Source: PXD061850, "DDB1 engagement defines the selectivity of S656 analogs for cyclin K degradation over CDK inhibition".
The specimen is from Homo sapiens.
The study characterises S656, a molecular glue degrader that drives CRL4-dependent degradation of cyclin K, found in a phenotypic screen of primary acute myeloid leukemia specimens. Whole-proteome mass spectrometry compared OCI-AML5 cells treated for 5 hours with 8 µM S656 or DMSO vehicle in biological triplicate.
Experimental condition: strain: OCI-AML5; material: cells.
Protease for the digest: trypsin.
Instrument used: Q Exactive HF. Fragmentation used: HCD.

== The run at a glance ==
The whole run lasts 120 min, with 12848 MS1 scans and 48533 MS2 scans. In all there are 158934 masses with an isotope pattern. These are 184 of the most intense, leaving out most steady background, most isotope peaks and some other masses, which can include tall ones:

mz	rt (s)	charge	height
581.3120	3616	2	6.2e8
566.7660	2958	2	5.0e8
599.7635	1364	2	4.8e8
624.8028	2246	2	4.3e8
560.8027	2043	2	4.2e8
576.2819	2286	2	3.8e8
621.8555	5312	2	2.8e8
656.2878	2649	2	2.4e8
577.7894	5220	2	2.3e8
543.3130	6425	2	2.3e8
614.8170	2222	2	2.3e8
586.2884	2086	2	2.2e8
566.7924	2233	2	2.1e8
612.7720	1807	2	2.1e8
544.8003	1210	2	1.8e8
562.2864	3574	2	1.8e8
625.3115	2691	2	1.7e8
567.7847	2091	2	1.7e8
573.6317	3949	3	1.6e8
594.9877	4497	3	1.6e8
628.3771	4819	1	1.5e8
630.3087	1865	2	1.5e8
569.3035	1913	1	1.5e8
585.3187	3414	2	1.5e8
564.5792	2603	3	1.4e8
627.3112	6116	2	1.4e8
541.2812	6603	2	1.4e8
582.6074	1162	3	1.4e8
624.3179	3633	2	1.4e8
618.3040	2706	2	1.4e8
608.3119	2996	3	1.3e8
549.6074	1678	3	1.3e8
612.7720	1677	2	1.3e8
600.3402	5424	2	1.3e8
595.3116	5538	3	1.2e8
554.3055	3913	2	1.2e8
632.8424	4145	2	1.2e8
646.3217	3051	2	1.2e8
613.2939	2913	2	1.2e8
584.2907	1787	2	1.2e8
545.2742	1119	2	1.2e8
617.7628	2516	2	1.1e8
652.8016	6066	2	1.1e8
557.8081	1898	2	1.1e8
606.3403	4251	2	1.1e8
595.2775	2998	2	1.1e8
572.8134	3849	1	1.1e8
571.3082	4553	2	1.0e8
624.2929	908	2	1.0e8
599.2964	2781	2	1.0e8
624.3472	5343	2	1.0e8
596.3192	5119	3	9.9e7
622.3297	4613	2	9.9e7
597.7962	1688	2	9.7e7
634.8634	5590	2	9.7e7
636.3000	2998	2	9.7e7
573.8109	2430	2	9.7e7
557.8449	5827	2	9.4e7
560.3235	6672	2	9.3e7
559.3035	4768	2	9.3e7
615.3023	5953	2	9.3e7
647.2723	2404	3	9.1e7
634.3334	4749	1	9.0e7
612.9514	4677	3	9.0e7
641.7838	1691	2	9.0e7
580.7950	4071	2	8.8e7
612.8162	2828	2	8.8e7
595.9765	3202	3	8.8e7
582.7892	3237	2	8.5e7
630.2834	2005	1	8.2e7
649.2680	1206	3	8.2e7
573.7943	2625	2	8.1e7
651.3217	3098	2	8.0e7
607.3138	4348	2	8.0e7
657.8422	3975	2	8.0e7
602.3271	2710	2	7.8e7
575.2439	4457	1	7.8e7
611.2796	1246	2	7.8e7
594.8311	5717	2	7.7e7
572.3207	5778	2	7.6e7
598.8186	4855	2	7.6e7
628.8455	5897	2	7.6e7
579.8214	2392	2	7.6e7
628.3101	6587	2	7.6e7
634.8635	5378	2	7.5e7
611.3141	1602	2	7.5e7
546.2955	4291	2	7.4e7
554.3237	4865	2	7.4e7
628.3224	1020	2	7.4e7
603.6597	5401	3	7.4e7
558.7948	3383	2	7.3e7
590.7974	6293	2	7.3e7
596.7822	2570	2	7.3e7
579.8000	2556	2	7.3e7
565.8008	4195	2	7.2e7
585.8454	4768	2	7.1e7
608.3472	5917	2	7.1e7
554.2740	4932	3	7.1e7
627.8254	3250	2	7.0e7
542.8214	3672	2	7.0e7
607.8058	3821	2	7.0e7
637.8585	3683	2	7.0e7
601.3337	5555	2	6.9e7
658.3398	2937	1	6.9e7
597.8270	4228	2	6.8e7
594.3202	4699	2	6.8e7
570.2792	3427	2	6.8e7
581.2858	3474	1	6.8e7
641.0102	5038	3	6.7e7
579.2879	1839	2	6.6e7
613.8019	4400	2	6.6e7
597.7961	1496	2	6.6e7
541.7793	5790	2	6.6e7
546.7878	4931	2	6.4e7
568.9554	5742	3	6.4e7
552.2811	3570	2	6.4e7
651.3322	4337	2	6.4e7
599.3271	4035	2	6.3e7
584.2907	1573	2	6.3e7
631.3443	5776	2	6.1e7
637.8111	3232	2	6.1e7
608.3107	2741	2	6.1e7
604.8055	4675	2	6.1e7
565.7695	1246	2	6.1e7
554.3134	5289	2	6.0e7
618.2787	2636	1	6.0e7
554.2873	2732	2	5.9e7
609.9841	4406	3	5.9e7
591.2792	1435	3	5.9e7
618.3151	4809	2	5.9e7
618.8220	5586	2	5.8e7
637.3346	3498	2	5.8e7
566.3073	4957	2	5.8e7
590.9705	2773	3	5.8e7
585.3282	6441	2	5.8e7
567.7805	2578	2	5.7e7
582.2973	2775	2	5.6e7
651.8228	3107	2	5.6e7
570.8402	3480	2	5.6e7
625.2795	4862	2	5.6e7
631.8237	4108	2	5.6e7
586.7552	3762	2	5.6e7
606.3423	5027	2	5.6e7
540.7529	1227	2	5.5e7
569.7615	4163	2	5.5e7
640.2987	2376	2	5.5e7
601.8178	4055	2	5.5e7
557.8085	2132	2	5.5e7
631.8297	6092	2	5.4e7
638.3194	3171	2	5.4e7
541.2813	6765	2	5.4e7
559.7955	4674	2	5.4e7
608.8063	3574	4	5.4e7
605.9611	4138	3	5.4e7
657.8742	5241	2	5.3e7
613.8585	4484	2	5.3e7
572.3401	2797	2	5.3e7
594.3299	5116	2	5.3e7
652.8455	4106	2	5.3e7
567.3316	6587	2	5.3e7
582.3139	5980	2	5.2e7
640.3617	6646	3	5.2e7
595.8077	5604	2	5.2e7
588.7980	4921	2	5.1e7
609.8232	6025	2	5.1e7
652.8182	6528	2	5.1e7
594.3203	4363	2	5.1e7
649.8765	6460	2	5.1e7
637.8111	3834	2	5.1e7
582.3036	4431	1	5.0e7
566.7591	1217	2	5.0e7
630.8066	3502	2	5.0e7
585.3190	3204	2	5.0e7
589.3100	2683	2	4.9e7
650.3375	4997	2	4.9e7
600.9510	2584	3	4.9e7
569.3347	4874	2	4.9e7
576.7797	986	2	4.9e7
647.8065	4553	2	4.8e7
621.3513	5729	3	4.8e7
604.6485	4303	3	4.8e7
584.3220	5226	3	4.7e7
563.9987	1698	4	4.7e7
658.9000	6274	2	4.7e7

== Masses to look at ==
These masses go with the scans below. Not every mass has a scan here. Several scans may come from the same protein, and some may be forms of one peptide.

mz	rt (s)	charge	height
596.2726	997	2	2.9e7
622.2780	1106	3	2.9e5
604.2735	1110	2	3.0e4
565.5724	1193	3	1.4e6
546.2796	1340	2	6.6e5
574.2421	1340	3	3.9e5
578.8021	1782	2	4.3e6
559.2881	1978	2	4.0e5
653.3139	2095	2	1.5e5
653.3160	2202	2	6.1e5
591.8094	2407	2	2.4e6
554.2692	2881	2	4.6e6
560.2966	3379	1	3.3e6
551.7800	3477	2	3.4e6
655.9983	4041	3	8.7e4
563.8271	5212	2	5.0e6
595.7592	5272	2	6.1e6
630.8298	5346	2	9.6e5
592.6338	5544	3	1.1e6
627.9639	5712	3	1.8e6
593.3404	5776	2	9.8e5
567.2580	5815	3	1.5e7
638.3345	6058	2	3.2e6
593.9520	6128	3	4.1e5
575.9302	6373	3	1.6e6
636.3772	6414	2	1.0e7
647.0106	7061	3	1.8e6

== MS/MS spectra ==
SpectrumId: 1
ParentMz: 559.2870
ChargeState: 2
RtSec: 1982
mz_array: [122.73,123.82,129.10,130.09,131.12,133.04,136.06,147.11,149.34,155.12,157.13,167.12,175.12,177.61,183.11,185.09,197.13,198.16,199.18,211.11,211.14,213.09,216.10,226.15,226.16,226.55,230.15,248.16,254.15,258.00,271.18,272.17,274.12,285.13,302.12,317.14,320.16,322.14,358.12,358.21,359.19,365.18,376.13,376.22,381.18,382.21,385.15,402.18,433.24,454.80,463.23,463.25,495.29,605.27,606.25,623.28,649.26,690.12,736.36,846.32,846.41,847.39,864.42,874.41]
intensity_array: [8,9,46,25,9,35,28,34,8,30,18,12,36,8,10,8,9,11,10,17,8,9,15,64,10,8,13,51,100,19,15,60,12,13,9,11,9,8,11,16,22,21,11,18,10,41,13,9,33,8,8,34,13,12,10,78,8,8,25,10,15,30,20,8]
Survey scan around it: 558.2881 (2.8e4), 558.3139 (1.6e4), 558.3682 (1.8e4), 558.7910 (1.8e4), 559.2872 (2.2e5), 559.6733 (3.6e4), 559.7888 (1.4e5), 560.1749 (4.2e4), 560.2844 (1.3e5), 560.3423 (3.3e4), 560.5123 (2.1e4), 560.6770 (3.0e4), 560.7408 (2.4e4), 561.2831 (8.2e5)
Leading candidate: [Delta:H(2)C(2)]-INQLC[Carbamidomethyl]SQTK [0.90]
Protein: Gamma-interferon-inducible protein 16 (IFI16, Q16666)
Annotated peaks: 129.10 is y1-H2O; 130.09 is y1-NH3; 133.04 is C(cam) immonium; 147.11 is y1; 216.10 is internal SQ; 226.15 is a2; 230.15 is y2-H2O; 248.16 is y2; 254.15 is b2; 274.12 is internal LC[Carbamidomethyl]; 317.14 is internal SQT; 358.12 is internal C[Carbamidomethyl]SQ-H2O; 358.21 is y3-H2O; 359.19 is y3-NH3; 365.18 is b3-NH3; 376.13 is internal C[Carbamidomethyl]SQ; 376.22 is y3; 382.21 is b3; 402.18 is internal QLC[Carbamidomethyl]; 463.25 is y4; 495.29 is b4; 605.27 is y5-H2O; 606.25 is y5-NH3; 623.28 is y5; 736.36 is y6; 846.41 is y7-H2O; 847.39 is y7-NH3; 864.42 is y7

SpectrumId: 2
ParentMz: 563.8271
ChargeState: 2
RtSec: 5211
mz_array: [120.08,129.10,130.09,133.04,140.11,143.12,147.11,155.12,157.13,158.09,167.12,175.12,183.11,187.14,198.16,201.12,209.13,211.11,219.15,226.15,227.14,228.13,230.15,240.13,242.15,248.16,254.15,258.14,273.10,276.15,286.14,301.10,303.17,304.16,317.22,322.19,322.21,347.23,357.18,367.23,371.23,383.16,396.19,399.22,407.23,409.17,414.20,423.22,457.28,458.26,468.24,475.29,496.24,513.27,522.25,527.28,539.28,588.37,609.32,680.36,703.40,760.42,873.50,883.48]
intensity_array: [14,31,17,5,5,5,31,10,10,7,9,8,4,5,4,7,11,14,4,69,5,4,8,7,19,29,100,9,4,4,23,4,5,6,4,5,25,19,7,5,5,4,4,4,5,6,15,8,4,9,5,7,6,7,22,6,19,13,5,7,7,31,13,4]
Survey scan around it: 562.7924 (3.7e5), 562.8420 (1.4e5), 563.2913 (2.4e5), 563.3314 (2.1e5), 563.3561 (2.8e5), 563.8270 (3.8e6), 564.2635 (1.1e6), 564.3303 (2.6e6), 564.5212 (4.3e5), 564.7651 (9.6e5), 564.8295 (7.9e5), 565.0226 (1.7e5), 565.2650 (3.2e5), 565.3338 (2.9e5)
Leading candidate: [Delta:H(2)C(2)]-LNIGDLQVTK [0.90]
Protein: 26S proteasome non-ATPase regulatory subunit 13 (PSMD13, Q9UNM6)
Annotated peaks: 129.10 is y1-H2O; 130.09 is y1-NH3; 140.11 is b1; 147.11 is y1; 183.11 is internal VT-H2O; 201.12 is internal VT; 226.15 is a2; 228.13 is internal NI; 230.15 is y2-H2O; 242.15 is internal LQ; 248.16 is y2; 254.15 is b2; 286.14 is internal IGD; 347.23 is y3; 357.18 is internal DLQ; 367.23 is b3; 399.22 is internal IGDL; 407.23 is b4-NH3; 414.20 is internal GDLQ; 457.28 is y4-H2O; 458.26 is y4-NH3; 475.29 is y4; 522.25 is b5-NH3; 539.28 is b5; 588.37 is y5; 703.40 is y6; 760.42 is y7; 873.50 is y8

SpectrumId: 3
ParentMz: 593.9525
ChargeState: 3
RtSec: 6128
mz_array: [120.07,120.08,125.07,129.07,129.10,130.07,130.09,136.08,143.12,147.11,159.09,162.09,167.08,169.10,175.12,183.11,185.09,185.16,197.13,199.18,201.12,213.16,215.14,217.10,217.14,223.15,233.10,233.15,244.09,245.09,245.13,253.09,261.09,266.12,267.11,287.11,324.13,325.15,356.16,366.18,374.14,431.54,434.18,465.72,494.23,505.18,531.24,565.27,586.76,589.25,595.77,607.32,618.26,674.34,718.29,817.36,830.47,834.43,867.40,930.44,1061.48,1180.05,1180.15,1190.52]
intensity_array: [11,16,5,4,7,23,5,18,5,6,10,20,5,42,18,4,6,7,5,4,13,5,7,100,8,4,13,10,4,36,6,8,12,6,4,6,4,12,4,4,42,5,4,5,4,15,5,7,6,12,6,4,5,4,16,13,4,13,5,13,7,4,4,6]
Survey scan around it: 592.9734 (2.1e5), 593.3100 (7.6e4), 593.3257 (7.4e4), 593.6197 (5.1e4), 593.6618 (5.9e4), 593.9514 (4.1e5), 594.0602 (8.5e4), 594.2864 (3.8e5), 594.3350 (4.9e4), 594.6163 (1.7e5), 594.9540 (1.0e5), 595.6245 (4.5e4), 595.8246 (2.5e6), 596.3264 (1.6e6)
Leading candidate: [Delta:H(2)C(2)]-SMEMLVEHQAHDILT [0.40]
Protein: 26S proteasome non-ATPase regulatory subunit 13 (PSMD13, Q9UNM6), if the peptide is right
Annotated peaks: 120.07 is y1; 215.14 is y2-H2O; 217.10 is a2; 233.15 is y2; 245.09 is b2; 324.13 is internal AHD; 366.18 is internal VEH; 374.14 is b3; 494.23 is internal VEHQ; 505.18 is b4; 618.26 is b5

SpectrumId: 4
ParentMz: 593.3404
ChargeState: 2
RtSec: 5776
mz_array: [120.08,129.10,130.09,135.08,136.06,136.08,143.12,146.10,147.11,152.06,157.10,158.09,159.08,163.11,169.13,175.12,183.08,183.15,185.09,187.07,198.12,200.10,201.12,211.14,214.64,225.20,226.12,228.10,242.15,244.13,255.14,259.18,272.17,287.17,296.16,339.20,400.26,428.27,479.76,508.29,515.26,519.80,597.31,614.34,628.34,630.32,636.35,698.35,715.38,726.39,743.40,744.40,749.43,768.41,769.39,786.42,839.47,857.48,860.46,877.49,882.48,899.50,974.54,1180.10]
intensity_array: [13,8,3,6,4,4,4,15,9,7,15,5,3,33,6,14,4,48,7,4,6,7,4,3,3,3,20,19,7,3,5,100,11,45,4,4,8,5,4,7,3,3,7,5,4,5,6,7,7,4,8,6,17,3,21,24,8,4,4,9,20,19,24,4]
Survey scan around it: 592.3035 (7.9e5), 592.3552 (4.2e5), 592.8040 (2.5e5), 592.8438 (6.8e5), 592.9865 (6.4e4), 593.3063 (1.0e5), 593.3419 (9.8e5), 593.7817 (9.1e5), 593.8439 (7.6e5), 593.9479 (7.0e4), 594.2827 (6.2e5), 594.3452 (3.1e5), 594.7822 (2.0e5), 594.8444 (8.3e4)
Leading candidate: [Delta:H(2)C(2)]-FLIATGERPR [0.65]
Protein: Thioredoxin reductase 1, cytoplasmic (TXNRD1, Q16881), if the peptide is right
Annotated peaks: 120.08 is F immonium; 146.10 is a1; 158.09 is y1-NH3; 159.08 is internal TG; 175.12 is y1; 187.07 is internal GE; 255.14 is y2-NH3; 259.18 is a2; 272.17 is y2; 287.17 is b2; 400.26 is b3; 428.27 is y3; 597.31 is y5-NH3; 614.34 is y5; 698.35 is y6-NH3; 715.38 is y6; 768.41 is y7-H2O; 769.39 is y7-NH3; 786.42 is y7; 882.48 is y8-NH3; 899.50 is y8

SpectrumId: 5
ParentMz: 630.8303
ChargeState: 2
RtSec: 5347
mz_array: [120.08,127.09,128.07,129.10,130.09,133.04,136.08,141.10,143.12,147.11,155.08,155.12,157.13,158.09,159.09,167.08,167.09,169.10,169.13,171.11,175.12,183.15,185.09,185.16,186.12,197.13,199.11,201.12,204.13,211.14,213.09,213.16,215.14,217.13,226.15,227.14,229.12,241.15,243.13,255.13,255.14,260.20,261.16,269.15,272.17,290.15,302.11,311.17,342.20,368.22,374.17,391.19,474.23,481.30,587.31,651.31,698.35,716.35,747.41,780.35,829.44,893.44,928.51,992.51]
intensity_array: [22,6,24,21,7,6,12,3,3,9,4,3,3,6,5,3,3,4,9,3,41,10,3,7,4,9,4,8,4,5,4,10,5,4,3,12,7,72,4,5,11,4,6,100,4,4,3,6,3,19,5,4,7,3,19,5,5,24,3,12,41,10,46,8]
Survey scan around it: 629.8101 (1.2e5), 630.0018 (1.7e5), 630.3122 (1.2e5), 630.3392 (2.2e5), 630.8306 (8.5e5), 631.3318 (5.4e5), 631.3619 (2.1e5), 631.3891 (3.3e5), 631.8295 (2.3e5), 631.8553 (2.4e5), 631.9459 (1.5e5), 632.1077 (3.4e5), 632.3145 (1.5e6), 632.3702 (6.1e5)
Leading candidate: [Delta:H(2)C(2)]-IEVIEIM[Oxidation]TDR [0.85]
Protein: Heterogeneous nuclear ribonucleoprotein A1 (HNRNPA1, P09651) (or a close relative)
Annotated peaks: 158.09 is y1-NH3; 175.12 is y1; 241.15 is a2; 269.15 is b2; 290.15 is y2; 342.20 is internal EVI; 368.22 is b3; 374.17 is y3-NH3; 391.19 is y3; 474.23 is y4-CH4SO; 481.30 is b4; 587.31 is y5-CH4SO; 651.31 is y5; 716.35 is y6-CH4SO; 780.35 is y6; 829.44 is y7-CH4SO; 893.44 is y7; 928.51 is y8-CH4SO; 992.51 is y8

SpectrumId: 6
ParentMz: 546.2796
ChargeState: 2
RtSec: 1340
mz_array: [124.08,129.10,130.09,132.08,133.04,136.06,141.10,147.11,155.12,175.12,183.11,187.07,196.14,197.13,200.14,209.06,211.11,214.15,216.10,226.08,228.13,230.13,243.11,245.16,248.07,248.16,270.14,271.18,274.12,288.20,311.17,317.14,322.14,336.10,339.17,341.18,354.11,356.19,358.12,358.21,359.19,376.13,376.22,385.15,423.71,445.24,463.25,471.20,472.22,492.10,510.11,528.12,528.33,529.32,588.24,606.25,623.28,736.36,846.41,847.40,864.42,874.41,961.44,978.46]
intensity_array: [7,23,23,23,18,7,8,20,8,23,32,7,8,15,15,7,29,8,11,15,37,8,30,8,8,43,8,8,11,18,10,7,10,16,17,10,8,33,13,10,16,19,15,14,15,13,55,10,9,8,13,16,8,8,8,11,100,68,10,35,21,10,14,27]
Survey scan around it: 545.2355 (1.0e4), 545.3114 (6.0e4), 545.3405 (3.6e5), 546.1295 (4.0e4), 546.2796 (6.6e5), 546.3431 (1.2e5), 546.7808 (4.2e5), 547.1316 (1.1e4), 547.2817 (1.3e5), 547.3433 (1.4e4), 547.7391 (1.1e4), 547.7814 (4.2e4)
Against scan 1, the neutral mass is about 26.01 Da lighter. Shared peaks include scan 1's y1, y2, y3, y4, y5, y6 and y7. Shifted by that mass: that scan's b2 to 228.13, b3 to 356.19.
Leading candidate: INQLC[Carbamidomethyl]SQTK [0.99]
Protein: Gamma-interferon-inducible protein 16 (IFI16, Q16666)
Annotated peaks: 129.10 is y1-H2O; 130.09 is y1-NH3; 133.04 is C(cam) immonium; 147.11 is y1; 200.14 is a2; 211.11 is b2-NH3; 216.10 is internal SQ; 228.13 is b2; 243.11 is internal NQ; 248.07 is internal C[Carbamidomethyl]S; 248.16 is y2; 274.12 is internal LC[Carbamidomethyl]; 317.14 is internal SQT; 339.17 is b3-NH3; 356.19 is b3; 358.12 is internal C[Carbamidomethyl]SQ-H2O; 358.21 is y3-H2O; 359.19 is y3-NH3; 376.13 is internal C[Carbamidomethyl]SQ; 376.22 is y3; 423.71 is y7-H2O 2+; 445.24 is y4-H2O; 463.25 is y4; 606.25 is y5-NH3; 623.28 is y5; 736.36 is y6; 846.41 is y7-H2O; 847.40 is y7-NH3; 864.42 is y7; 961.44 is y8-NH3; 978.46 is y8

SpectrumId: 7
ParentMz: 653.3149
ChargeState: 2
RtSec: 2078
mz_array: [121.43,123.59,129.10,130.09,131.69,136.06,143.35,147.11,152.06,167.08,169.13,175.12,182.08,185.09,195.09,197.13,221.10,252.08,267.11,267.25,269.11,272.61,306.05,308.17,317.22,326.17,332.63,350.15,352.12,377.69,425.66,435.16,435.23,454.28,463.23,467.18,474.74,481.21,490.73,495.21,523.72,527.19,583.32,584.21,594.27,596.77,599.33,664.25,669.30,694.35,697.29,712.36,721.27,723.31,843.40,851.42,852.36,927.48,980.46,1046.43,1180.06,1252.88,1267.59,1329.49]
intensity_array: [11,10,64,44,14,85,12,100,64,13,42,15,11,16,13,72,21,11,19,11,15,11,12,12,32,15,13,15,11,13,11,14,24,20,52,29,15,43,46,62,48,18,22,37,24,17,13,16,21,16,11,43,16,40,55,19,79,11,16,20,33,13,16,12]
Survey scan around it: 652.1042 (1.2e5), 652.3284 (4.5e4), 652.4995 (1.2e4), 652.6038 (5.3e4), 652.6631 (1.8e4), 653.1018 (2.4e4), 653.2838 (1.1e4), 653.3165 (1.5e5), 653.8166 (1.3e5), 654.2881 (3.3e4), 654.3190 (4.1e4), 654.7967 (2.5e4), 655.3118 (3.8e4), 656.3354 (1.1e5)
Leading candidate: [Delta:H(2)C(2)]-IGEHMEEHGIK [0.85]
Protein: Thioredoxin reductase 1, cytoplasmic (TXNRD1, Q16881)
Annotated peaks: 129.10 is y1-H2O; 130.09 is y1-NH3; 147.11 is y1; 169.13 is a2; 195.09 is internal HG; 197.13 is b2; 267.11 is internal EH; 269.11 is internal HM; 308.17 is internal HGI; 317.22 is y3; 326.17 is b3; 435.23 is a4; 454.28 is y4; 463.23 is b4; 490.73 is y8 2+; 495.21 is b8 2+; 523.72 is b9 2+; 527.19 is internal EHME; 583.32 is y5; 594.27 is b5; 694.35 is y6-H2O; 712.36 is y6; 723.31 is b6; 843.40 is y7; 852.36 is b7; 980.46 is y8; 1046.43 is b9

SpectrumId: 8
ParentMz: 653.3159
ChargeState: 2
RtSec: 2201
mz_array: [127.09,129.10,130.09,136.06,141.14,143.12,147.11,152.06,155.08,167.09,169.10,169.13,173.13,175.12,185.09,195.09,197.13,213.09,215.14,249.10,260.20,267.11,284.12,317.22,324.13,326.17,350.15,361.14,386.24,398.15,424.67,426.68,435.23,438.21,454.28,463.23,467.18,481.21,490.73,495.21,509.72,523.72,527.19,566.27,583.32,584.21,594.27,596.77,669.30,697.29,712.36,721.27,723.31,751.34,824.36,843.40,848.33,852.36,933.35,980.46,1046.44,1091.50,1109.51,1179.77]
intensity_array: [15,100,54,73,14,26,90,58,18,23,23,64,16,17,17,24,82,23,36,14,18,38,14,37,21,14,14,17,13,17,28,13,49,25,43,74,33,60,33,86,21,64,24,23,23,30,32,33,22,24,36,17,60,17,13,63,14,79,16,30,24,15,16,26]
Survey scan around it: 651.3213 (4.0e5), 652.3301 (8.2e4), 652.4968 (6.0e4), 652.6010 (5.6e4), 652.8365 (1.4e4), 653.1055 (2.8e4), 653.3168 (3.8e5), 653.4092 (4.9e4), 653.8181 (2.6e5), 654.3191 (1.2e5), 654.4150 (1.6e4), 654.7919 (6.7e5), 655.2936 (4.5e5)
Same precursor as scan 7, but 2 min later. Shared peaks include scan 7's y1, y3, y4, y5, y6, y7, y8 and y8 2+.
Leading candidate: [Delta:H(2)C(2)]-IGEHMEEHGIK [0.85]
Protein: Thioredoxin reductase 1, cytoplasmic (TXNRD1, Q16881)
Annotated peaks: 129.10 is y1-H2O; 130.09 is y1-NH3; 147.11 is y1; 167.09 is internal HG-CO; 169.13 is a2; 195.09 is internal HG; 197.13 is b2; 249.10 is internal EH-H2O; 260.20 is y2; 267.11 is internal EH; 317.22 is y3; 324.13 is internal GEH; 326.17 is b3; 398.15 is internal EHM; 426.68 is b7 2+; 435.23 is a4; 454.28 is y4; 463.23 is b4; 490.73 is y8 2+; 495.21 is b8 2+; 523.72 is b9 2+; 527.19 is internal EHME; 583.32 is y5; 594.27 is b5; 712.36 is y6; 723.31 is b6; 824.36 is a7; 843.40 is y7; 852.36 is b7; 980.46 is y8; 1046.44 is b9; 1091.50 is y9-H2O; 1109.51 is y9

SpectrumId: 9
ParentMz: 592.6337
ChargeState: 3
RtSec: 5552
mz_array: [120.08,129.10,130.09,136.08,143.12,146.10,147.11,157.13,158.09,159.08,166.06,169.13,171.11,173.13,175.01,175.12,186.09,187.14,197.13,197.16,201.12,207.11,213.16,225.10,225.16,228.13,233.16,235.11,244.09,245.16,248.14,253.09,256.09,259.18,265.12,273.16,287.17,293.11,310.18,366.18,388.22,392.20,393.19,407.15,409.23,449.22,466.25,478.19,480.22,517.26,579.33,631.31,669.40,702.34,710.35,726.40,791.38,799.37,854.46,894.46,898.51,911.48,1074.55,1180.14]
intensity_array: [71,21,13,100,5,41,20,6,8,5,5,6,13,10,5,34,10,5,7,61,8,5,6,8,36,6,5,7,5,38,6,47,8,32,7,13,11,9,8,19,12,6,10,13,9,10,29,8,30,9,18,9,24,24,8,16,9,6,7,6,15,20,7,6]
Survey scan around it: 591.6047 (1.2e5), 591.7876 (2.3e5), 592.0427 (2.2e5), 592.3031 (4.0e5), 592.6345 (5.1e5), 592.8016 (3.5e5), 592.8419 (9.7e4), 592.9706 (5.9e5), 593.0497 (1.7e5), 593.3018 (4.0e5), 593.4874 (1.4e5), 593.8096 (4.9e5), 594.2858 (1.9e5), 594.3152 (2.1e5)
Leading candidate: [Delta:H(2)C(2)]-VVYENAYGQFIGPHR [0.90]
Protein: Thioredoxin reductase 1, cytoplasmic (TXNRD1, Q16881)
Annotated peaks: 120.08 is F immonium; 136.08 is Y immonium; 143.12 is internal IG-CO; 158.09 is y1-NH3; 171.11 is internal IG; 175.12 is y1; 186.09 is internal NA; 197.16 is a2; 207.11 is internal AY-CO; 225.16 is b2; 235.11 is internal AY; 244.09 is internal EN; 265.12 is internal YE-CO; 293.11 is internal YE; 388.22 is b3; 392.20 is y3-NH3; 407.15 is internal YEN; 409.23 is y3; 449.22 is y4-NH3; 466.25 is y4; 478.19 is internal YENA; 517.26 is b4; 579.33 is y5; 631.31 is b5; 702.34 is b6; 726.40 is y6; 854.46 is y7; 894.46 is y8-NH3; 911.48 is y8; 1074.55 is y9

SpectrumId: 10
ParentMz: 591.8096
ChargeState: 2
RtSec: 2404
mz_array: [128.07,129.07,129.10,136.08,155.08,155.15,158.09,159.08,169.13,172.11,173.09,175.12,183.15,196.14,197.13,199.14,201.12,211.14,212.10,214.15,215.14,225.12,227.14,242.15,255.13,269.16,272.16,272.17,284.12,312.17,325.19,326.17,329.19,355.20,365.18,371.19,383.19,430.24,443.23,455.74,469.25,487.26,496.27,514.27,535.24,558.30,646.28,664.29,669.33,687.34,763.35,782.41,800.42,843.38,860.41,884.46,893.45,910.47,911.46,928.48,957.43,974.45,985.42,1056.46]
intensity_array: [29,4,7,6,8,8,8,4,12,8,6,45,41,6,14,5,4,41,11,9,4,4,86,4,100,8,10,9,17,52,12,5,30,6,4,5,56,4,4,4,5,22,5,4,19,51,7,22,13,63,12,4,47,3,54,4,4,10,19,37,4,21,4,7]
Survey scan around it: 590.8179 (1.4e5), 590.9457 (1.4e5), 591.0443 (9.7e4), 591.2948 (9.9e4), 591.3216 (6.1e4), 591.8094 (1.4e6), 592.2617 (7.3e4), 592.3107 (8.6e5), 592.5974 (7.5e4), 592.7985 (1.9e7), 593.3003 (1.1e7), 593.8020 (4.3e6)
Leading candidate: [Delta:H(2)C(2)]-VEQIEAGTPGR [0.85]
Protein: Thioredoxin reductase 1, cytoplasmic (TXNRD1, Q16881)
Annotated peaks: 129.07 is internal AG; 155.08 is internal PG; 158.09 is y1-NH3; 159.08 is internal GT; 175.12 is y1; 214.15 is internal QI-CO; 227.14 is a2; 242.15 is internal QI; 255.13 is b2; 312.17 is y3-NH3; 329.19 is y3; 355.20 is a3; 365.18 is b3-H2O; 371.19 is internal EQI; 383.19 is b3; 430.24 is y4; 455.74 is y9-H2O 2+; 469.25 is y5-H2O; 487.26 is y5; 496.27 is b4; 558.30 is y6; 669.33 is y7-H2O; 687.34 is y7; 782.41 is y8-H2O; 800.42 is y8; 910.47 is y9-H2O; 911.46 is y9-NH3; 928.48 is y9

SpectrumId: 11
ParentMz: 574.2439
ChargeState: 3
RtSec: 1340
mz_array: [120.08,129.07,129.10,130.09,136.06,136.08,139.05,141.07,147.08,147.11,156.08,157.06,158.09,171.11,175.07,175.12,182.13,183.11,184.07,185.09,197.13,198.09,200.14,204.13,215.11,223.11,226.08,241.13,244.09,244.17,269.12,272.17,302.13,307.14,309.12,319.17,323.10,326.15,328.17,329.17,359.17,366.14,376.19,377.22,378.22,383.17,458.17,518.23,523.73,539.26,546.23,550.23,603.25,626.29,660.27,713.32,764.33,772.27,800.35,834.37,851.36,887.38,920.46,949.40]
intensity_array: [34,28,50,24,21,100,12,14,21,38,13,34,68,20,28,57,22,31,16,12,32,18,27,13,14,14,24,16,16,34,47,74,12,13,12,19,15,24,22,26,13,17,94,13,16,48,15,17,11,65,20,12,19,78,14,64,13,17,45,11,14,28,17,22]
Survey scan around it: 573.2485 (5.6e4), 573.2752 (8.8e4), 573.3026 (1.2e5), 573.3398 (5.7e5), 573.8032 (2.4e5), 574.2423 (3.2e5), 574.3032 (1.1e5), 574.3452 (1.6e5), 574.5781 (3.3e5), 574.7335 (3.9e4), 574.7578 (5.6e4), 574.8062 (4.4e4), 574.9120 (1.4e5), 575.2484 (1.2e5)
Leading candidate: [Delta:H(2)C(2)]-NQGGYGGSSSSSSYGSGR [0.90]
Protein: Heterogeneous nuclear ribonucleoprotein A1 (HNRNPA1, P09651) (or a close relative)
Annotated peaks: 136.08 is Y immonium; 141.07 is b1; 147.08 is internal SS-CO; 157.06 is internal SS-H2O; 158.09 is y1-NH3; 175.07 is internal SS; 175.12 is y1; 215.11 is y2-NH3; 241.13 is a2; 269.12 is b2; 309.12 is b3-NH3; 319.17 is y3; 326.15 is b3; 359.17 is y4-NH3; 366.14 is b4-NH3; 376.19 is y4; 383.17 is b4; 518.23 is a5; 539.26 is y5; 546.23 is b5; 603.25 is b6; 626.29 is y6; 660.27 is b7; 713.32 is y7; 800.35 is y8; 887.38 is y9

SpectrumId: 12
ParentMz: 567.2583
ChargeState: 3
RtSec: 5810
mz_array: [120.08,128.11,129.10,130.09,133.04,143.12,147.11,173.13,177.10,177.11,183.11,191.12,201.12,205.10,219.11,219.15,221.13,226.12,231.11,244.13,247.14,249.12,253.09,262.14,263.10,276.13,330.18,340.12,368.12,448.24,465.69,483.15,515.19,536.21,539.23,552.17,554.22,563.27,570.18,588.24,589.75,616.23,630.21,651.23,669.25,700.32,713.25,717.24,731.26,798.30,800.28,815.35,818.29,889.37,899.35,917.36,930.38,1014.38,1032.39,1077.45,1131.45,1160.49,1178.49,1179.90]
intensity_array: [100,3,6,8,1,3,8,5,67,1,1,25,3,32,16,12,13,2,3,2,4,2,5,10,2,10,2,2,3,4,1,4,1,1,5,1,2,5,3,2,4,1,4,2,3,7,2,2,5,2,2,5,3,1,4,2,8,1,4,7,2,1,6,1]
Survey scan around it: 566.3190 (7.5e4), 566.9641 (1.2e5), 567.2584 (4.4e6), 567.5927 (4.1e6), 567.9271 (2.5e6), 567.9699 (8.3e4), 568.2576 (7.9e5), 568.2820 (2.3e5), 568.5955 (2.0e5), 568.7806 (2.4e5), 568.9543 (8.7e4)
Leading candidate: GFAFVTFDDHDSVDK [0.99]
Protein: Heterogeneous nuclear ribonucleoprotein A1 (HNRNPA1, P09651) (or a close relative)
Annotated peaks: 120.08 is F immonium; 129.10 is y1-H2O; 130.09 is y1-NH3; 147.11 is y1; 173.13 is internal VT-CO; 177.10 is a2; 183.11 is internal VT-H2O; 191.12 is internal FA-CO; 201.12 is internal VT; 205.10 is b2; 219.11 is internal FA; 219.15 is internal FV-CO; 221.13 is internal TF-CO; 231.11 is internal TF-H2O; 244.13 is y2-H2O; 247.14 is internal FV; 249.12 is internal TF; 253.09 is internal DH; 262.14 is y2; 263.10 is internal FD; 276.13 is b3; 340.12 is internal HDS; 368.12 is internal DDH; 448.24 is y4; 465.69 is y8 2+; 483.15 is internal DDHD; 515.19 is internal FDDH; 539.23 is y9 2+; 563.27 is y5; 589.75 is y10 2+; 700.32 is y6; 815.35 is y7; 930.38 is y8; 1077.45 is y9; 1160.49 is y10-H2O; 1178.49 is y10

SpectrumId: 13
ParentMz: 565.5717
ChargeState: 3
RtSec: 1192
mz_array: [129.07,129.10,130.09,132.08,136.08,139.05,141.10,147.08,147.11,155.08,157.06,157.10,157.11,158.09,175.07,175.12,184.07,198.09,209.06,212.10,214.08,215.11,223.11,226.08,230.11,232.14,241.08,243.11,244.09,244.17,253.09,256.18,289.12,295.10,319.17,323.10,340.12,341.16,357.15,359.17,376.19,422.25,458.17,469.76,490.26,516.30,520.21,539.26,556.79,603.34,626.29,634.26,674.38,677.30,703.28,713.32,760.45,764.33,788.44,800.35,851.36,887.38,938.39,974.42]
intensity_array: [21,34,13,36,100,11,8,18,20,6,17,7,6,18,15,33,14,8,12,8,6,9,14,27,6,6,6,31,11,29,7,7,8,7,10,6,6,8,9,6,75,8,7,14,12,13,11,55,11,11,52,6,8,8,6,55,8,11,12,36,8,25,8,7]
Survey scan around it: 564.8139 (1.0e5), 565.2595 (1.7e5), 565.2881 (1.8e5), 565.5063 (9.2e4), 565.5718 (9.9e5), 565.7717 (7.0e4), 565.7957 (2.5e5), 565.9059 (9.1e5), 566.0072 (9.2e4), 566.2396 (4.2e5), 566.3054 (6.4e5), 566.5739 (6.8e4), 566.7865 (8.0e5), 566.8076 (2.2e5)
Against scan 11, the neutral mass is about 26.02 Da lighter. Shared peaks include scan 11's y1, y3, y4, y5, y6, y7, y8 and y9. Shifted by that mass: that scan's b2 to 243.11, b4 to 357.15, b5 to 520.21, b7 to 634.26.
Leading candidate: NQGGYGGSSSSSSYGSGR [0.99]
Protein: Heterogeneous nuclear ribonucleoprotein A1 (HNRNPA1, P09651) (or a close relative)
Annotated peaks: 136.08 is Y immonium; 147.08 is internal SS-CO; 157.06 is internal SS-H2O; 157.11 is y1-H2O; 158.09 is y1-NH3; 175.07 is internal SS; 175.12 is y1; 215.11 is a2; 226.08 is b2-NH3; 232.14 is y2; 243.11 is b2; 319.17 is y3; 340.12 is b4-NH3; 357.15 is b4; 359.17 is y4-NH3; 376.19 is y4; 520.21 is b5; 539.26 is y5; 626.29 is y6; 634.26 is b7; 703.28 is b8-H2O; 713.32 is y7; 800.35 is y8; 887.38 is y9; 974.42 is y10

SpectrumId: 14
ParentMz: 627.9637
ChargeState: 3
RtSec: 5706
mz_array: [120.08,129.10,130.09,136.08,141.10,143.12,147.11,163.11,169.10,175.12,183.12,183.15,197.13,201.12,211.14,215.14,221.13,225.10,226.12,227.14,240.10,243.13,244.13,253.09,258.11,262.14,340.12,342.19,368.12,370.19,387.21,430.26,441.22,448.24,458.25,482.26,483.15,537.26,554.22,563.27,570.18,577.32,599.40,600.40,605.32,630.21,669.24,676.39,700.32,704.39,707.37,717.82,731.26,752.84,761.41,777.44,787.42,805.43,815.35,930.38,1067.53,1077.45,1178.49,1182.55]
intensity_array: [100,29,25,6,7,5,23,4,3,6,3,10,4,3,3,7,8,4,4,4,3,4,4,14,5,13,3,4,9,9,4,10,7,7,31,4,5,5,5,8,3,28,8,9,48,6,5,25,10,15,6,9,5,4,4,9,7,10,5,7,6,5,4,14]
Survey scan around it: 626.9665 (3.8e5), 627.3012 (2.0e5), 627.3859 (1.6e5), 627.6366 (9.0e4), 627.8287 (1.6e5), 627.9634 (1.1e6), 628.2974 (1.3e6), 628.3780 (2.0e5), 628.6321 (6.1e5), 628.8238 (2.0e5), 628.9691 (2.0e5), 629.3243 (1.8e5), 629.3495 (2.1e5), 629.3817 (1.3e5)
Compared with scan 12, this peptide measures about 182.12 Da heavier. The peaks in common include that scan's y2, y4, y5, y6, y7, y8, y9 and y10. Moved by the same mass: that scan's b2 to 387.21 (b3 here), b3 to 458.25 (b4 here).
Leading candidate: [Delta:H(2)C(2)]-RGFAFVTFDDHDSVDK [0.90]
Protein: Heterogeneous nuclear ribonucleoprotein A1 (HNRNPA1, P09651) (or a close relative)
Annotated peaks: 120.08 is F immonium; 129.10 is y1-H2O; 130.09 is y1-NH3; 147.11 is y1; 183.12 is b1; 201.12 is internal VT; 225.10 is internal DH-CO; 244.13 is y2-H2O; 253.09 is internal DH; 262.14 is y2; 340.12 is internal HDS; 368.12 is internal DDH; 370.19 is b3-NH3; 387.21 is b3; 430.26 is a4; 441.22 is b4-NH3; 448.24 is y4; 458.25 is b4; 483.15 is internal DDHD; 563.27 is y5; 577.32 is a5; 605.32 is b5; 676.39 is a6; 700.32 is y6; 704.39 is b6; 717.82 is b12 2+; 777.44 is a7; 787.42 is b7-H2O; 805.43 is b7; 815.35 is y7; 930.38 is y8; 1067.53 is b9; 1077.45 is y9; 1178.49 is y10; 1182.55 is b10

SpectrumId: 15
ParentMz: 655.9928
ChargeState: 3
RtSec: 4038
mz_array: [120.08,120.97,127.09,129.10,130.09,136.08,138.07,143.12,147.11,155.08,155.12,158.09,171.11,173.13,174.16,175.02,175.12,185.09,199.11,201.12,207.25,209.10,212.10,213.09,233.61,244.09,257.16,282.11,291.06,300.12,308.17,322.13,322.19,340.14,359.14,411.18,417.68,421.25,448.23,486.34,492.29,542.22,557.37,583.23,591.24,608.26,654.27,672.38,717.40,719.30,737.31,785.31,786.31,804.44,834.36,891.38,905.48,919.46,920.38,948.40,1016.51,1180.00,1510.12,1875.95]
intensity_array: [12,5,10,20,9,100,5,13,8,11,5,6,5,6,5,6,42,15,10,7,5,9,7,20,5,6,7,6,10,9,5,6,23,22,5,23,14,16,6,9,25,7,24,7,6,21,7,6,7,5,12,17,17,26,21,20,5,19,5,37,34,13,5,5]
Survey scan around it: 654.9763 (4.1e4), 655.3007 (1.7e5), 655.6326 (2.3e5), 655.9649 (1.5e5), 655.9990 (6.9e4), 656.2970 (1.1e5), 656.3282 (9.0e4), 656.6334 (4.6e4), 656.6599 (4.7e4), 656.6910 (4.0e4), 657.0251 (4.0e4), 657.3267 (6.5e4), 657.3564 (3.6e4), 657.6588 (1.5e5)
Leading candidate: ALHVAPTTNLGGPEC[Carbamidomethyl]C[Carbamidomethyl]LR [0.99]
Protein: Autophagy-related protein 2 homolog A (ATG2A, Q2TAZ0)
Annotated peaks: 158.09 is y1-NH3; 175.12 is y1; 212.10 is internal GGP; 308.17 is internal HVA; 322.19 is b3; 417.68 is y6 2+; 421.25 is b4; 448.23 is y3; 492.29 is b5; 591.24 is y4-NH3; 608.26 is y4; 672.38 is b7-H2O; 719.30 is y5-H2O; 737.31 is y5; 834.36 is y6; 891.38 is y7; 905.48 is b9; 948.40 is y8
Further peaks fit a co-eluting peptide: MAHAMNEYPDSC[Carbamidomethyl]AVLVR (3+, m/z 655.30): 340.14 is b3; 411.18 is b4; 486.34 is y4; 542.22 is b5; 557.37 is y5; 717.40 is y6; 785.31 is b7; 804.44 is y7; 919.46 is y8; 1016.51 is y9

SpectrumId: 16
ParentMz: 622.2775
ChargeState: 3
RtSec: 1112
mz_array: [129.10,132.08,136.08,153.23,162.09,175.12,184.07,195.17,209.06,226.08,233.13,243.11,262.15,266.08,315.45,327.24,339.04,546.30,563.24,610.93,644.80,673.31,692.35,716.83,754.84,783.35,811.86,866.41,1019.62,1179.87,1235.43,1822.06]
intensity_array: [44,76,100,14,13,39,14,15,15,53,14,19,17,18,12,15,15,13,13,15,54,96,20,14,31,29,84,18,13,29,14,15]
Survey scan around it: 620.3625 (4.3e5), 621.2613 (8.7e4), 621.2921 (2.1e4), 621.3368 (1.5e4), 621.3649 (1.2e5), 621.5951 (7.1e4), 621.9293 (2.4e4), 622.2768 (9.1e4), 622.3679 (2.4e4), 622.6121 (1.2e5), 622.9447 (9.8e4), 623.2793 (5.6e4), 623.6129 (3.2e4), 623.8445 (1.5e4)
Leading candidate: NQGGYGGSSSSSSYGSGR[Methyl]R [0.35]
Protein: Heterogeneous nuclear ribonucleoprotein A1 (HNRNPA1, P09651) (or a close relative), if the peptide is right
Annotated peaks: 136.08 is Y immonium; 175.12 is y1; 226.08 is b2-NH3; 243.11 is b2; 546.30 is y5; 644.80 is y13 2+; 673.31 is y14 2+; 692.35 is y6-NH3; 754.84 is y15 2+; 783.35 is y16 2+; 811.86 is y17 2+; 866.41 is y8-NH3

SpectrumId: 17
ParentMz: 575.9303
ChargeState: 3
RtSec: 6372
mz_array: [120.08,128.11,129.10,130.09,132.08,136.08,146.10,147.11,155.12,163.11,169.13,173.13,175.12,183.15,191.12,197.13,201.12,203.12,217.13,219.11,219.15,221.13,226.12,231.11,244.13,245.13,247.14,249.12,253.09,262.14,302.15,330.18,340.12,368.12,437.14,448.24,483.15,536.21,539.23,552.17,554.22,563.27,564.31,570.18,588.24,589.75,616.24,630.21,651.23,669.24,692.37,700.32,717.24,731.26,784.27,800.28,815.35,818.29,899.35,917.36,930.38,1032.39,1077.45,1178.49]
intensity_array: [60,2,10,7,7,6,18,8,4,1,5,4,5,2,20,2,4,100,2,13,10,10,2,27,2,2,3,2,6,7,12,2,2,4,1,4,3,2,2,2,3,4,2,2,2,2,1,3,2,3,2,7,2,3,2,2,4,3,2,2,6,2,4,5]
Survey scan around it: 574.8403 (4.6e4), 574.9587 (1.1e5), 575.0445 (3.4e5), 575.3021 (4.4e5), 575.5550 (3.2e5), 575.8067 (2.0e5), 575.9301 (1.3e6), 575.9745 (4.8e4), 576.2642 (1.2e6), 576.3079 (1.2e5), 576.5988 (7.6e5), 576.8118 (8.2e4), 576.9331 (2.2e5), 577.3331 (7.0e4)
Against scan 12, the neutral mass is about 26.02 Da heavier. Recurring here: that scan's y5, y6, y7, y8, y9, y9 2+, y10 and y10 2+. Moved by the same mass: that scan's b2 to 231.11, b3 to 302.15.
Leading candidate: [Delta:H(2)C(2)]-GFAFVTFDDHDSVDK [0.85]
Protein: Heterogeneous nuclear ribonucleoprotein A1 (HNRNPA1, P09651) (or a close relative)
Annotated peaks: 120.08 is F immonium; 129.10 is y1-H2O; 130.09 is y1-NH3; 147.11 is y1; 173.13 is internal VT-CO; 191.12 is internal FA-CO; 201.12 is internal VT; 203.12 is a2; 219.11 is internal FA; 219.15 is internal FV-CO; 221.13 is internal TF-CO; 231.11 is b2; 244.13 is y2-H2O; 247.14 is internal FV; 249.12 is internal TF; 253.09 is internal DH; 262.14 is y2; 302.15 is b3; 340.12 is internal HDS; 368.12 is internal DDH; 448.24 is y4; 483.15 is internal DDHD; 539.23 is y9 2+; 563.27 is y5; 589.75 is y10 2+; 700.32 is y6; 815.35 is y7; 930.38 is y8; 1077.45 is y9; 1178.49 is y10

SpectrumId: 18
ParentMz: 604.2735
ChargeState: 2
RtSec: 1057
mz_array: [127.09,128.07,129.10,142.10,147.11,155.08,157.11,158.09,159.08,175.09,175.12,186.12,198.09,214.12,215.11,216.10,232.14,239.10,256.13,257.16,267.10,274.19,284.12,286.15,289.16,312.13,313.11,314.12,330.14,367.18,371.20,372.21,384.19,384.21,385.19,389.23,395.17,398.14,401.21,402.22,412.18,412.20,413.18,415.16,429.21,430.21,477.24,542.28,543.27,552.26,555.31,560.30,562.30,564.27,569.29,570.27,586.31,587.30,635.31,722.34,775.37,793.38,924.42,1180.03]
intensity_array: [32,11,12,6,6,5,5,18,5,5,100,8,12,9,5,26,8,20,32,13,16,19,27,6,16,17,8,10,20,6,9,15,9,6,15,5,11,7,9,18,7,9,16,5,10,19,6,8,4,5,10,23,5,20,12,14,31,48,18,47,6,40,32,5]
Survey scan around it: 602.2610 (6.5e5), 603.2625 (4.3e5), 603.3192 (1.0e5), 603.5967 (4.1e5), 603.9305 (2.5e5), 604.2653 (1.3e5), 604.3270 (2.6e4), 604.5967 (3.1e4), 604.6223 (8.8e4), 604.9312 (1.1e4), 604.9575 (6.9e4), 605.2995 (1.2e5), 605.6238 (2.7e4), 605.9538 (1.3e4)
Leading candidate: [Delta:H(2)C(2)]-QEMASASSSQR [0.85]
Protein: Heterogeneous nuclear ribonucleoprotein A1 (HNRNPA1, P09651) (or a close relative)
Annotated peaks: 127.09 is a1; 155.08 is b1; 157.11 is y1-H2O; 158.09 is y1-NH3; 159.08 is internal AS; 175.12 is y1; 198.09 is internal SQ-H2O; 216.10 is internal SQ; 256.13 is a2; 267.10 is b2-NH3; 284.12 is b2; 286.15 is y2-NH3; 398.14 is b3-NH3; 415.16 is b3; 477.24 is y4; 564.27 is y5; 635.31 is y6; 722.34 is y7; 775.37 is y8-H2O; 793.38 is y8; 924.42 is y9

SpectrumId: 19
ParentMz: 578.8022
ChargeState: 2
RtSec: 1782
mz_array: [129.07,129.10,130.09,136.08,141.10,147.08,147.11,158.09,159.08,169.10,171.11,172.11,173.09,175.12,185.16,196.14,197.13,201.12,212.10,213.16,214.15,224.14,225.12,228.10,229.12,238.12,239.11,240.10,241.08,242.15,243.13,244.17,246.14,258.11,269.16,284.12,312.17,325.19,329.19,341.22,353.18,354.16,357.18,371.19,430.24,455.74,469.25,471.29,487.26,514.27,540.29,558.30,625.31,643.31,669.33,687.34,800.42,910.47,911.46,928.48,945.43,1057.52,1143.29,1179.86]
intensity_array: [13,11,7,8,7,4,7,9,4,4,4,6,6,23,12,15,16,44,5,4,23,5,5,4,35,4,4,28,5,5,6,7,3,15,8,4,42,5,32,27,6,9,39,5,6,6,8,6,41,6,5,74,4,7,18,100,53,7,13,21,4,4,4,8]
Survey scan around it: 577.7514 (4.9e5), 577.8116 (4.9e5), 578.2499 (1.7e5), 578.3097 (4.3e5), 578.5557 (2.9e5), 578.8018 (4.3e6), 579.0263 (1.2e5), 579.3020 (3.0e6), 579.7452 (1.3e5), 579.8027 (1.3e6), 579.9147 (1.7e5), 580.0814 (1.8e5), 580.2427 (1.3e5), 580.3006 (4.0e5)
Compared with scan 10, this peptide measures about 26.01 Da lighter. Shared peaks include scan 10's y1, y3, y4, y5, y6, y7, y8 and y9. Shifted by that mass: scan 10's b2 to 229.12, b3 to 357.18.
Leading candidate: VEQIEAGTPGR [0.99]
Protein: Thioredoxin reductase 1, cytoplasmic (TXNRD1, Q16881)
Annotated peaks: 129.07 is internal AG; 158.09 is y1-NH3; 159.08 is internal GT; 175.12 is y1; 201.12 is a2; 214.15 is internal QI-CO; 225.12 is internal IE-H2O; 229.12 is b2; 240.10 is internal EQ-H2O; 242.15 is internal QI; 243.13 is internal IE; 258.11 is internal EQ; 312.17 is y3-NH3; 329.19 is y3; 353.18 is internal EQI-H2O; 357.18 is b3; 371.19 is internal EQI; 430.24 is y4; 455.74 is y9-H2O 2+; 469.25 is y5-H2O; 487.26 is y5; 540.29 is y6-H2O; 558.30 is y6; 669.33 is y7-H2O; 687.34 is y7; 800.42 is y8; 910.47 is y9-H2O; 911.46 is y9-NH3; 928.48 is y9; 1057.52 is y10

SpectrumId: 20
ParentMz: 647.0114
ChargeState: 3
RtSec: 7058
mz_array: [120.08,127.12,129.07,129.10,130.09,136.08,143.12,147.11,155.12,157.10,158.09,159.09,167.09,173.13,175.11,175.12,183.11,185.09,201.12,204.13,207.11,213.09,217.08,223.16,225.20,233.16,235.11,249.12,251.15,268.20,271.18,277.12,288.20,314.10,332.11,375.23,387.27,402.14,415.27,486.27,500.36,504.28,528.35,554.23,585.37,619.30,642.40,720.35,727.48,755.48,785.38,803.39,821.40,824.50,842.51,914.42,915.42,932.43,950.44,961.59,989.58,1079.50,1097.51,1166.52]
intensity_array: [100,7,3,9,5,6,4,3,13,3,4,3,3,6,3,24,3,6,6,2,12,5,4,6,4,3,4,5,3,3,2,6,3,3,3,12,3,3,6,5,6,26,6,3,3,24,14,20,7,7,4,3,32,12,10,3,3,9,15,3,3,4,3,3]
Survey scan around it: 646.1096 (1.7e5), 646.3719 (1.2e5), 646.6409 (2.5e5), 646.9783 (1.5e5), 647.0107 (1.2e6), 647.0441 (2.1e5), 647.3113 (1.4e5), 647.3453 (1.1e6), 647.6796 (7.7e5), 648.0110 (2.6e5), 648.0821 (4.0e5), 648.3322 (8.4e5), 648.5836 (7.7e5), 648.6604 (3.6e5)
Leading candidate: [Delta:H(2)C(2)]-KLFIGGLSFETTDESLR [0.90]
Protein: Heterogeneous nuclear ribonucleoprotein A1 (HNRNPA1, P09651) (or a close relative)
Annotated peaks: 120.08 is F immonium; 127.12 is a1; 155.12 is b1; 158.09 is y1-NH3; 173.13 is internal LS-CO; 175.12 is y1; 183.11 is internal LS-H2O; 201.12 is internal LS; 207.11 is internal SF-CO; 217.08 is internal TD; 235.11 is internal SF; 249.12 is internal FE-CO; 268.20 is b2; 271.18 is y2-NH3; 277.12 is internal FE; 288.20 is y2; 314.10 is internal DES-H2O; 332.11 is internal DES; 375.23 is y3; 387.27 is a3; 415.27 is b3; 486.27 is y4-H2O; 500.36 is a4; 504.28 is y4; 528.35 is b4; 585.37 is b5; 619.30 is y5; 642.40 is b6; 720.35 is y6; 727.48 is a7; 755.48 is b7; 803.39 is y7-H2O; 821.40 is y7; 824.50 is b8-H2O; 842.51 is b8; 932.43 is y8-H2O; 950.44 is y8; 961.59 is a9; 989.58 is b9; 1079.50 is y9-H2O; 1097.51 is y9; 1166.52 is y10-H2O

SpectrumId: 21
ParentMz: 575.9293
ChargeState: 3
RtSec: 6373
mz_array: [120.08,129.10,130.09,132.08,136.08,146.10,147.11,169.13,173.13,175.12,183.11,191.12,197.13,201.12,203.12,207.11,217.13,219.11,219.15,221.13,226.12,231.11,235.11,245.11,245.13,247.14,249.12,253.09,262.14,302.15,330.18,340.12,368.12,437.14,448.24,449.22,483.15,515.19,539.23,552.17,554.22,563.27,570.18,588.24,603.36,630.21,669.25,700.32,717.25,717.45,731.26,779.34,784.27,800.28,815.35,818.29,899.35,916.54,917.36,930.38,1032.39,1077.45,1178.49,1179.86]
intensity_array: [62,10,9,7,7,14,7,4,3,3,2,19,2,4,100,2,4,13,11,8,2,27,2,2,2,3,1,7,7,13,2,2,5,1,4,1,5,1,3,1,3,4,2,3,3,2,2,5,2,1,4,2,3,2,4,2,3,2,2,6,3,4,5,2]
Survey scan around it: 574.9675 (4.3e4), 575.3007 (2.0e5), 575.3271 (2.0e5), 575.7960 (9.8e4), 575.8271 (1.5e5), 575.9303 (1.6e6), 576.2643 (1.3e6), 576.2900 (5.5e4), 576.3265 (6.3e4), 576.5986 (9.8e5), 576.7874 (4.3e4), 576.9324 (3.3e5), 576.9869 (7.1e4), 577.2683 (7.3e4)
The same precursor as scan 17 and at about the same time. The peaks in common include scan 17's y4, y5, y6, y7, y8, y9, y9 2+ and y10.
Leading candidate: [Delta:H(2)C(2)]-GFAFVTFDDHDSVDK [0.85]
Protein: Heterogeneous nuclear ribonucleoprotein A1 (HNRNPA1, P09651) (or a close relative)
Annotated peaks: 120.08 is F immonium; 129.10 is y1-H2O; 130.09 is y1-NH3; 147.11 is y1; 173.13 is internal VT-CO; 183.11 is internal VT-H2O; 191.12 is internal FA-CO; 201.12 is internal VT; 203.12 is a2; 219.11 is internal FA; 219.15 is internal FV-CO; 221.13 is internal TF-CO; 231.11 is b2; 245.11 is y2-NH3; 247.14 is internal FV; 249.12 is internal TF; 253.09 is internal DH; 262.14 is y2; 302.15 is b3; 340.12 is internal HDS; 368.12 is internal DDH; 448.24 is y4; 449.22 is b4; 483.15 is internal DDHD; 515.19 is internal FDDH; 539.23 is y9 2+; 563.27 is y5; 700.32 is y6; 815.35 is y7; 930.38 is y8; 1077.45 is y9; 1178.49 is y10

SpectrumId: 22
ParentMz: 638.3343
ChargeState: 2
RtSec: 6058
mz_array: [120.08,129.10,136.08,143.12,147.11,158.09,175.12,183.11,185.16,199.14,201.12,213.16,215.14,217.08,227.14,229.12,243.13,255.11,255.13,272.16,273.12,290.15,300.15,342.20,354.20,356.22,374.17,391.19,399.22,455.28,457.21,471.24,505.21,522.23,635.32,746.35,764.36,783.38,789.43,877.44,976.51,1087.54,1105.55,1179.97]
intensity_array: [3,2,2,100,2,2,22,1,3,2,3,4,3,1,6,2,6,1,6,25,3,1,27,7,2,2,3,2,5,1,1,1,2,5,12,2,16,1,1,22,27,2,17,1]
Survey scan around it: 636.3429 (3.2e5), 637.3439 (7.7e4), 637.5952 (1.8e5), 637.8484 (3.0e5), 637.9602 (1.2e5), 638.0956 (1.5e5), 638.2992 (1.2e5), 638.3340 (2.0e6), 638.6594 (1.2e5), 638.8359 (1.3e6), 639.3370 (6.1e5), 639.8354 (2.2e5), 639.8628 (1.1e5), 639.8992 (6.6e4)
Relative to scan 5, this peptide measures about 15.01 Da heavier. The peaks in common include scan 5's y1, y2 and y3.
Leading candidate: [Carbamidomethyl]-IEVIEIMTDR [0.85]
Protein: Heterogeneous nuclear ribonucleoprotein A1 (HNRNPA1, P09651) (or a close relative)
Annotated peaks: 143.12 is a1; 158.09 is y1-NH3; 175.12 is y1; 185.16 is internal VI-CO; 201.12 is internal EV-CO; 213.16 is internal VI; 215.14 is internal IE-CO; 217.08 is internal TD; 229.12 is internal EV; 243.13 is internal IE; 272.16 is a2; 273.12 is y2-NH3; 290.15 is y2; 300.15 is b2; 342.20 is internal EVI; 356.22 is internal IEI; 374.17 is y3-NH3; 391.19 is y3; 399.22 is b3; 455.28 is internal VIEI; 471.24 is internal EVIE; 505.21 is y4-NH3; 522.23 is y4; 635.32 is y5; 746.35 is y6-H2O; 764.36 is y6; 877.44 is y7; 976.51 is y8; 1087.54 is y9-H2O; 1105.55 is y9

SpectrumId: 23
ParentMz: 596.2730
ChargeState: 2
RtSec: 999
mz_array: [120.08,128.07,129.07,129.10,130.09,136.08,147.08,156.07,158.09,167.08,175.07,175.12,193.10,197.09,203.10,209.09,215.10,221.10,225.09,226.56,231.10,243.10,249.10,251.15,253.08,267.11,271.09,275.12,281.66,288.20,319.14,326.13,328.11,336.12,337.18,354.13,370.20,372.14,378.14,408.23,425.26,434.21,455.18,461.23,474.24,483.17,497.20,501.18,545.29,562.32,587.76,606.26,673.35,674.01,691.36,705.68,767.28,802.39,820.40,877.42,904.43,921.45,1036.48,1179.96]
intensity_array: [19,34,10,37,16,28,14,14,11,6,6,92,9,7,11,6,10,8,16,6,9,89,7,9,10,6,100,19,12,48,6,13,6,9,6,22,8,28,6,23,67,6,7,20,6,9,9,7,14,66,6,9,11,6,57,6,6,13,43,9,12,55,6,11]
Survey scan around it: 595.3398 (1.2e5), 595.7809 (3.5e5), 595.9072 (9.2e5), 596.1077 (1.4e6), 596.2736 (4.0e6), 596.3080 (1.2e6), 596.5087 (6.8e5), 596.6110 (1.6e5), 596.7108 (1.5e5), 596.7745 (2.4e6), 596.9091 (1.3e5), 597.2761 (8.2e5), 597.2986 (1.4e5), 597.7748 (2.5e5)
Leading candidate: [Delta:H(2)C(2)]-EDTEEHHLR [0.90]
Protein: Heterogeneous nuclear ribonucleoprotein A1 (HNRNPA1, P09651) (or a close relative)
Annotated peaks: 128.07 is a1; 156.07 is b1; 158.09 is y1-NH3; 175.12 is y1; 203.10 is internal TE-CO; 231.10 is internal TE; 243.10 is a2; 249.10 is internal EH-H2O; 251.15 is internal HL; 253.08 is b2-H2O; 267.11 is internal EH; 271.09 is b2; 275.12 is internal HH; 281.66 is y4 2+; 288.20 is y2; 337.18 is y5-H2O 2+; 354.13 is b3-H2O; 372.14 is b3; 408.23 is y3-NH3; 425.26 is y3; 461.23 is y7 2+; 483.17 is b4-H2O; 497.20 is internal TEEH; 501.18 is b4; 545.29 is y4-NH3; 562.32 is y4; 587.76 is precursor-NH3 2+; 673.35 is y5-H2O; 691.36 is y5; 767.28 is b6; 802.39 is y6-H2O; 820.40 is y6; 904.43 is y7-NH3; 921.45 is y7; 1036.48 is y8

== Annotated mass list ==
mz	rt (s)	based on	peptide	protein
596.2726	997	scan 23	[Delta:H(2)C(2)]-EDTEEHHLR	HNRNPA1 (or a close relative)
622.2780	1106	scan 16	NQGGYGGSSSSSSYGSGR[Methyl]R (only a guess)	HNRNPA1 (or a close relative), if the peptide is right
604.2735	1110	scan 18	[Delta:H(2)C(2)]-QEMASASSSQR	HNRNPA1 (or a close relative)
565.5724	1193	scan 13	NQGGYGGSSSSSSYGSGR	HNRNPA1 (or a close relative)
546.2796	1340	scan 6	INQLC[Carbamidomethyl]SQTK	IFI16
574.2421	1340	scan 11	[Delta:H(2)C(2)]-NQGGYGGSSSSSSYGSGR	HNRNPA1 (or a close relative)
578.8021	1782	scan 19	VEQIEAGTPGR	TXNRD1
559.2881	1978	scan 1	[Delta:H(2)C(2)]-INQLC[Carbamidomethyl]SQTK	IFI16
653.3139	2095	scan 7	[Delta:H(2)C(2)]-IGEHMEEHGIK	TXNRD1
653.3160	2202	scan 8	[Delta:H(2)C(2)]-IGEHMEEHGIK	TXNRD1
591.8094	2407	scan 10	[Delta:H(2)C(2)]-VEQIEAGTPGR	TXNRD1
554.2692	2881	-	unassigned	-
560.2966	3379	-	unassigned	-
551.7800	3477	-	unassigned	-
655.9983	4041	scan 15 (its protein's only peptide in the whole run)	ALHVAPTTNLGGPEC[Carbamidomethyl]C[Carbamidomethyl]LR	ATG2A (rests on one peptide)
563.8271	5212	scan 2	[Delta:H(2)C(2)]-LNIGDLQVTK	PSMD13
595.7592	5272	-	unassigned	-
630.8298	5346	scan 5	[Delta:H(2)C(2)]-IEVIEIM[Oxidation]TDR	HNRNPA1 (or a close relative)
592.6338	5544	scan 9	[Delta:H(2)C(2)]-VVYENAYGQFIGPHR	TXNRD1
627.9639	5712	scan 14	[Delta:H(2)C(2)]-RGFAFVTFDDHDSVDK	HNRNPA1 (or a close relative)
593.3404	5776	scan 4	[Delta:H(2)C(2)]-FLIATGERPR (uncertain)	TXNRD1, if the peptide is right
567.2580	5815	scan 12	GFAFVTFDDHDSVDK	HNRNPA1 (or a close relative)
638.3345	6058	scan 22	[Carbamidomethyl]-IEVIEIMTDR	HNRNPA1 (or a close relative)
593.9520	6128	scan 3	[Delta:H(2)C(2)]-SMEMLVEHQAHDILT (only a guess)	PSMD13, if the peptide is right
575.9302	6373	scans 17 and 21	[Delta:H(2)C(2)]-GFAFVTFDDHDSVDK	HNRNPA1 (or a close relative)
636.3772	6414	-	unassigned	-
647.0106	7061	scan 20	[Delta:H(2)C(2)]-KLFIGGLSFETTDESLR	HNRNPA1 (or a close relative)

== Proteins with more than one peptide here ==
- Scans 5, 11, 12, 13, 14, 17, 18, 20, 21, 22 and 23: 7 peptides of Heterogeneous nuclear ribonucleoprotein A1 (HNRNPA1, P09651). These scans cover residues 15-31, 114-122, 131-140, 146-161, 184-194 and 353-370 of its 372 residues. Each could also come from a close relative. Scan 16 may belong here too.
- Scans 7, 8, 9, 10 and 19: 3 peptides of Thioredoxin reductase 1, cytoplasmic (TXNRD1, Q16881). These scans cover residues 275-289, 386-396 and 406-416 of its 649 residues. Scan 4 may belong here too.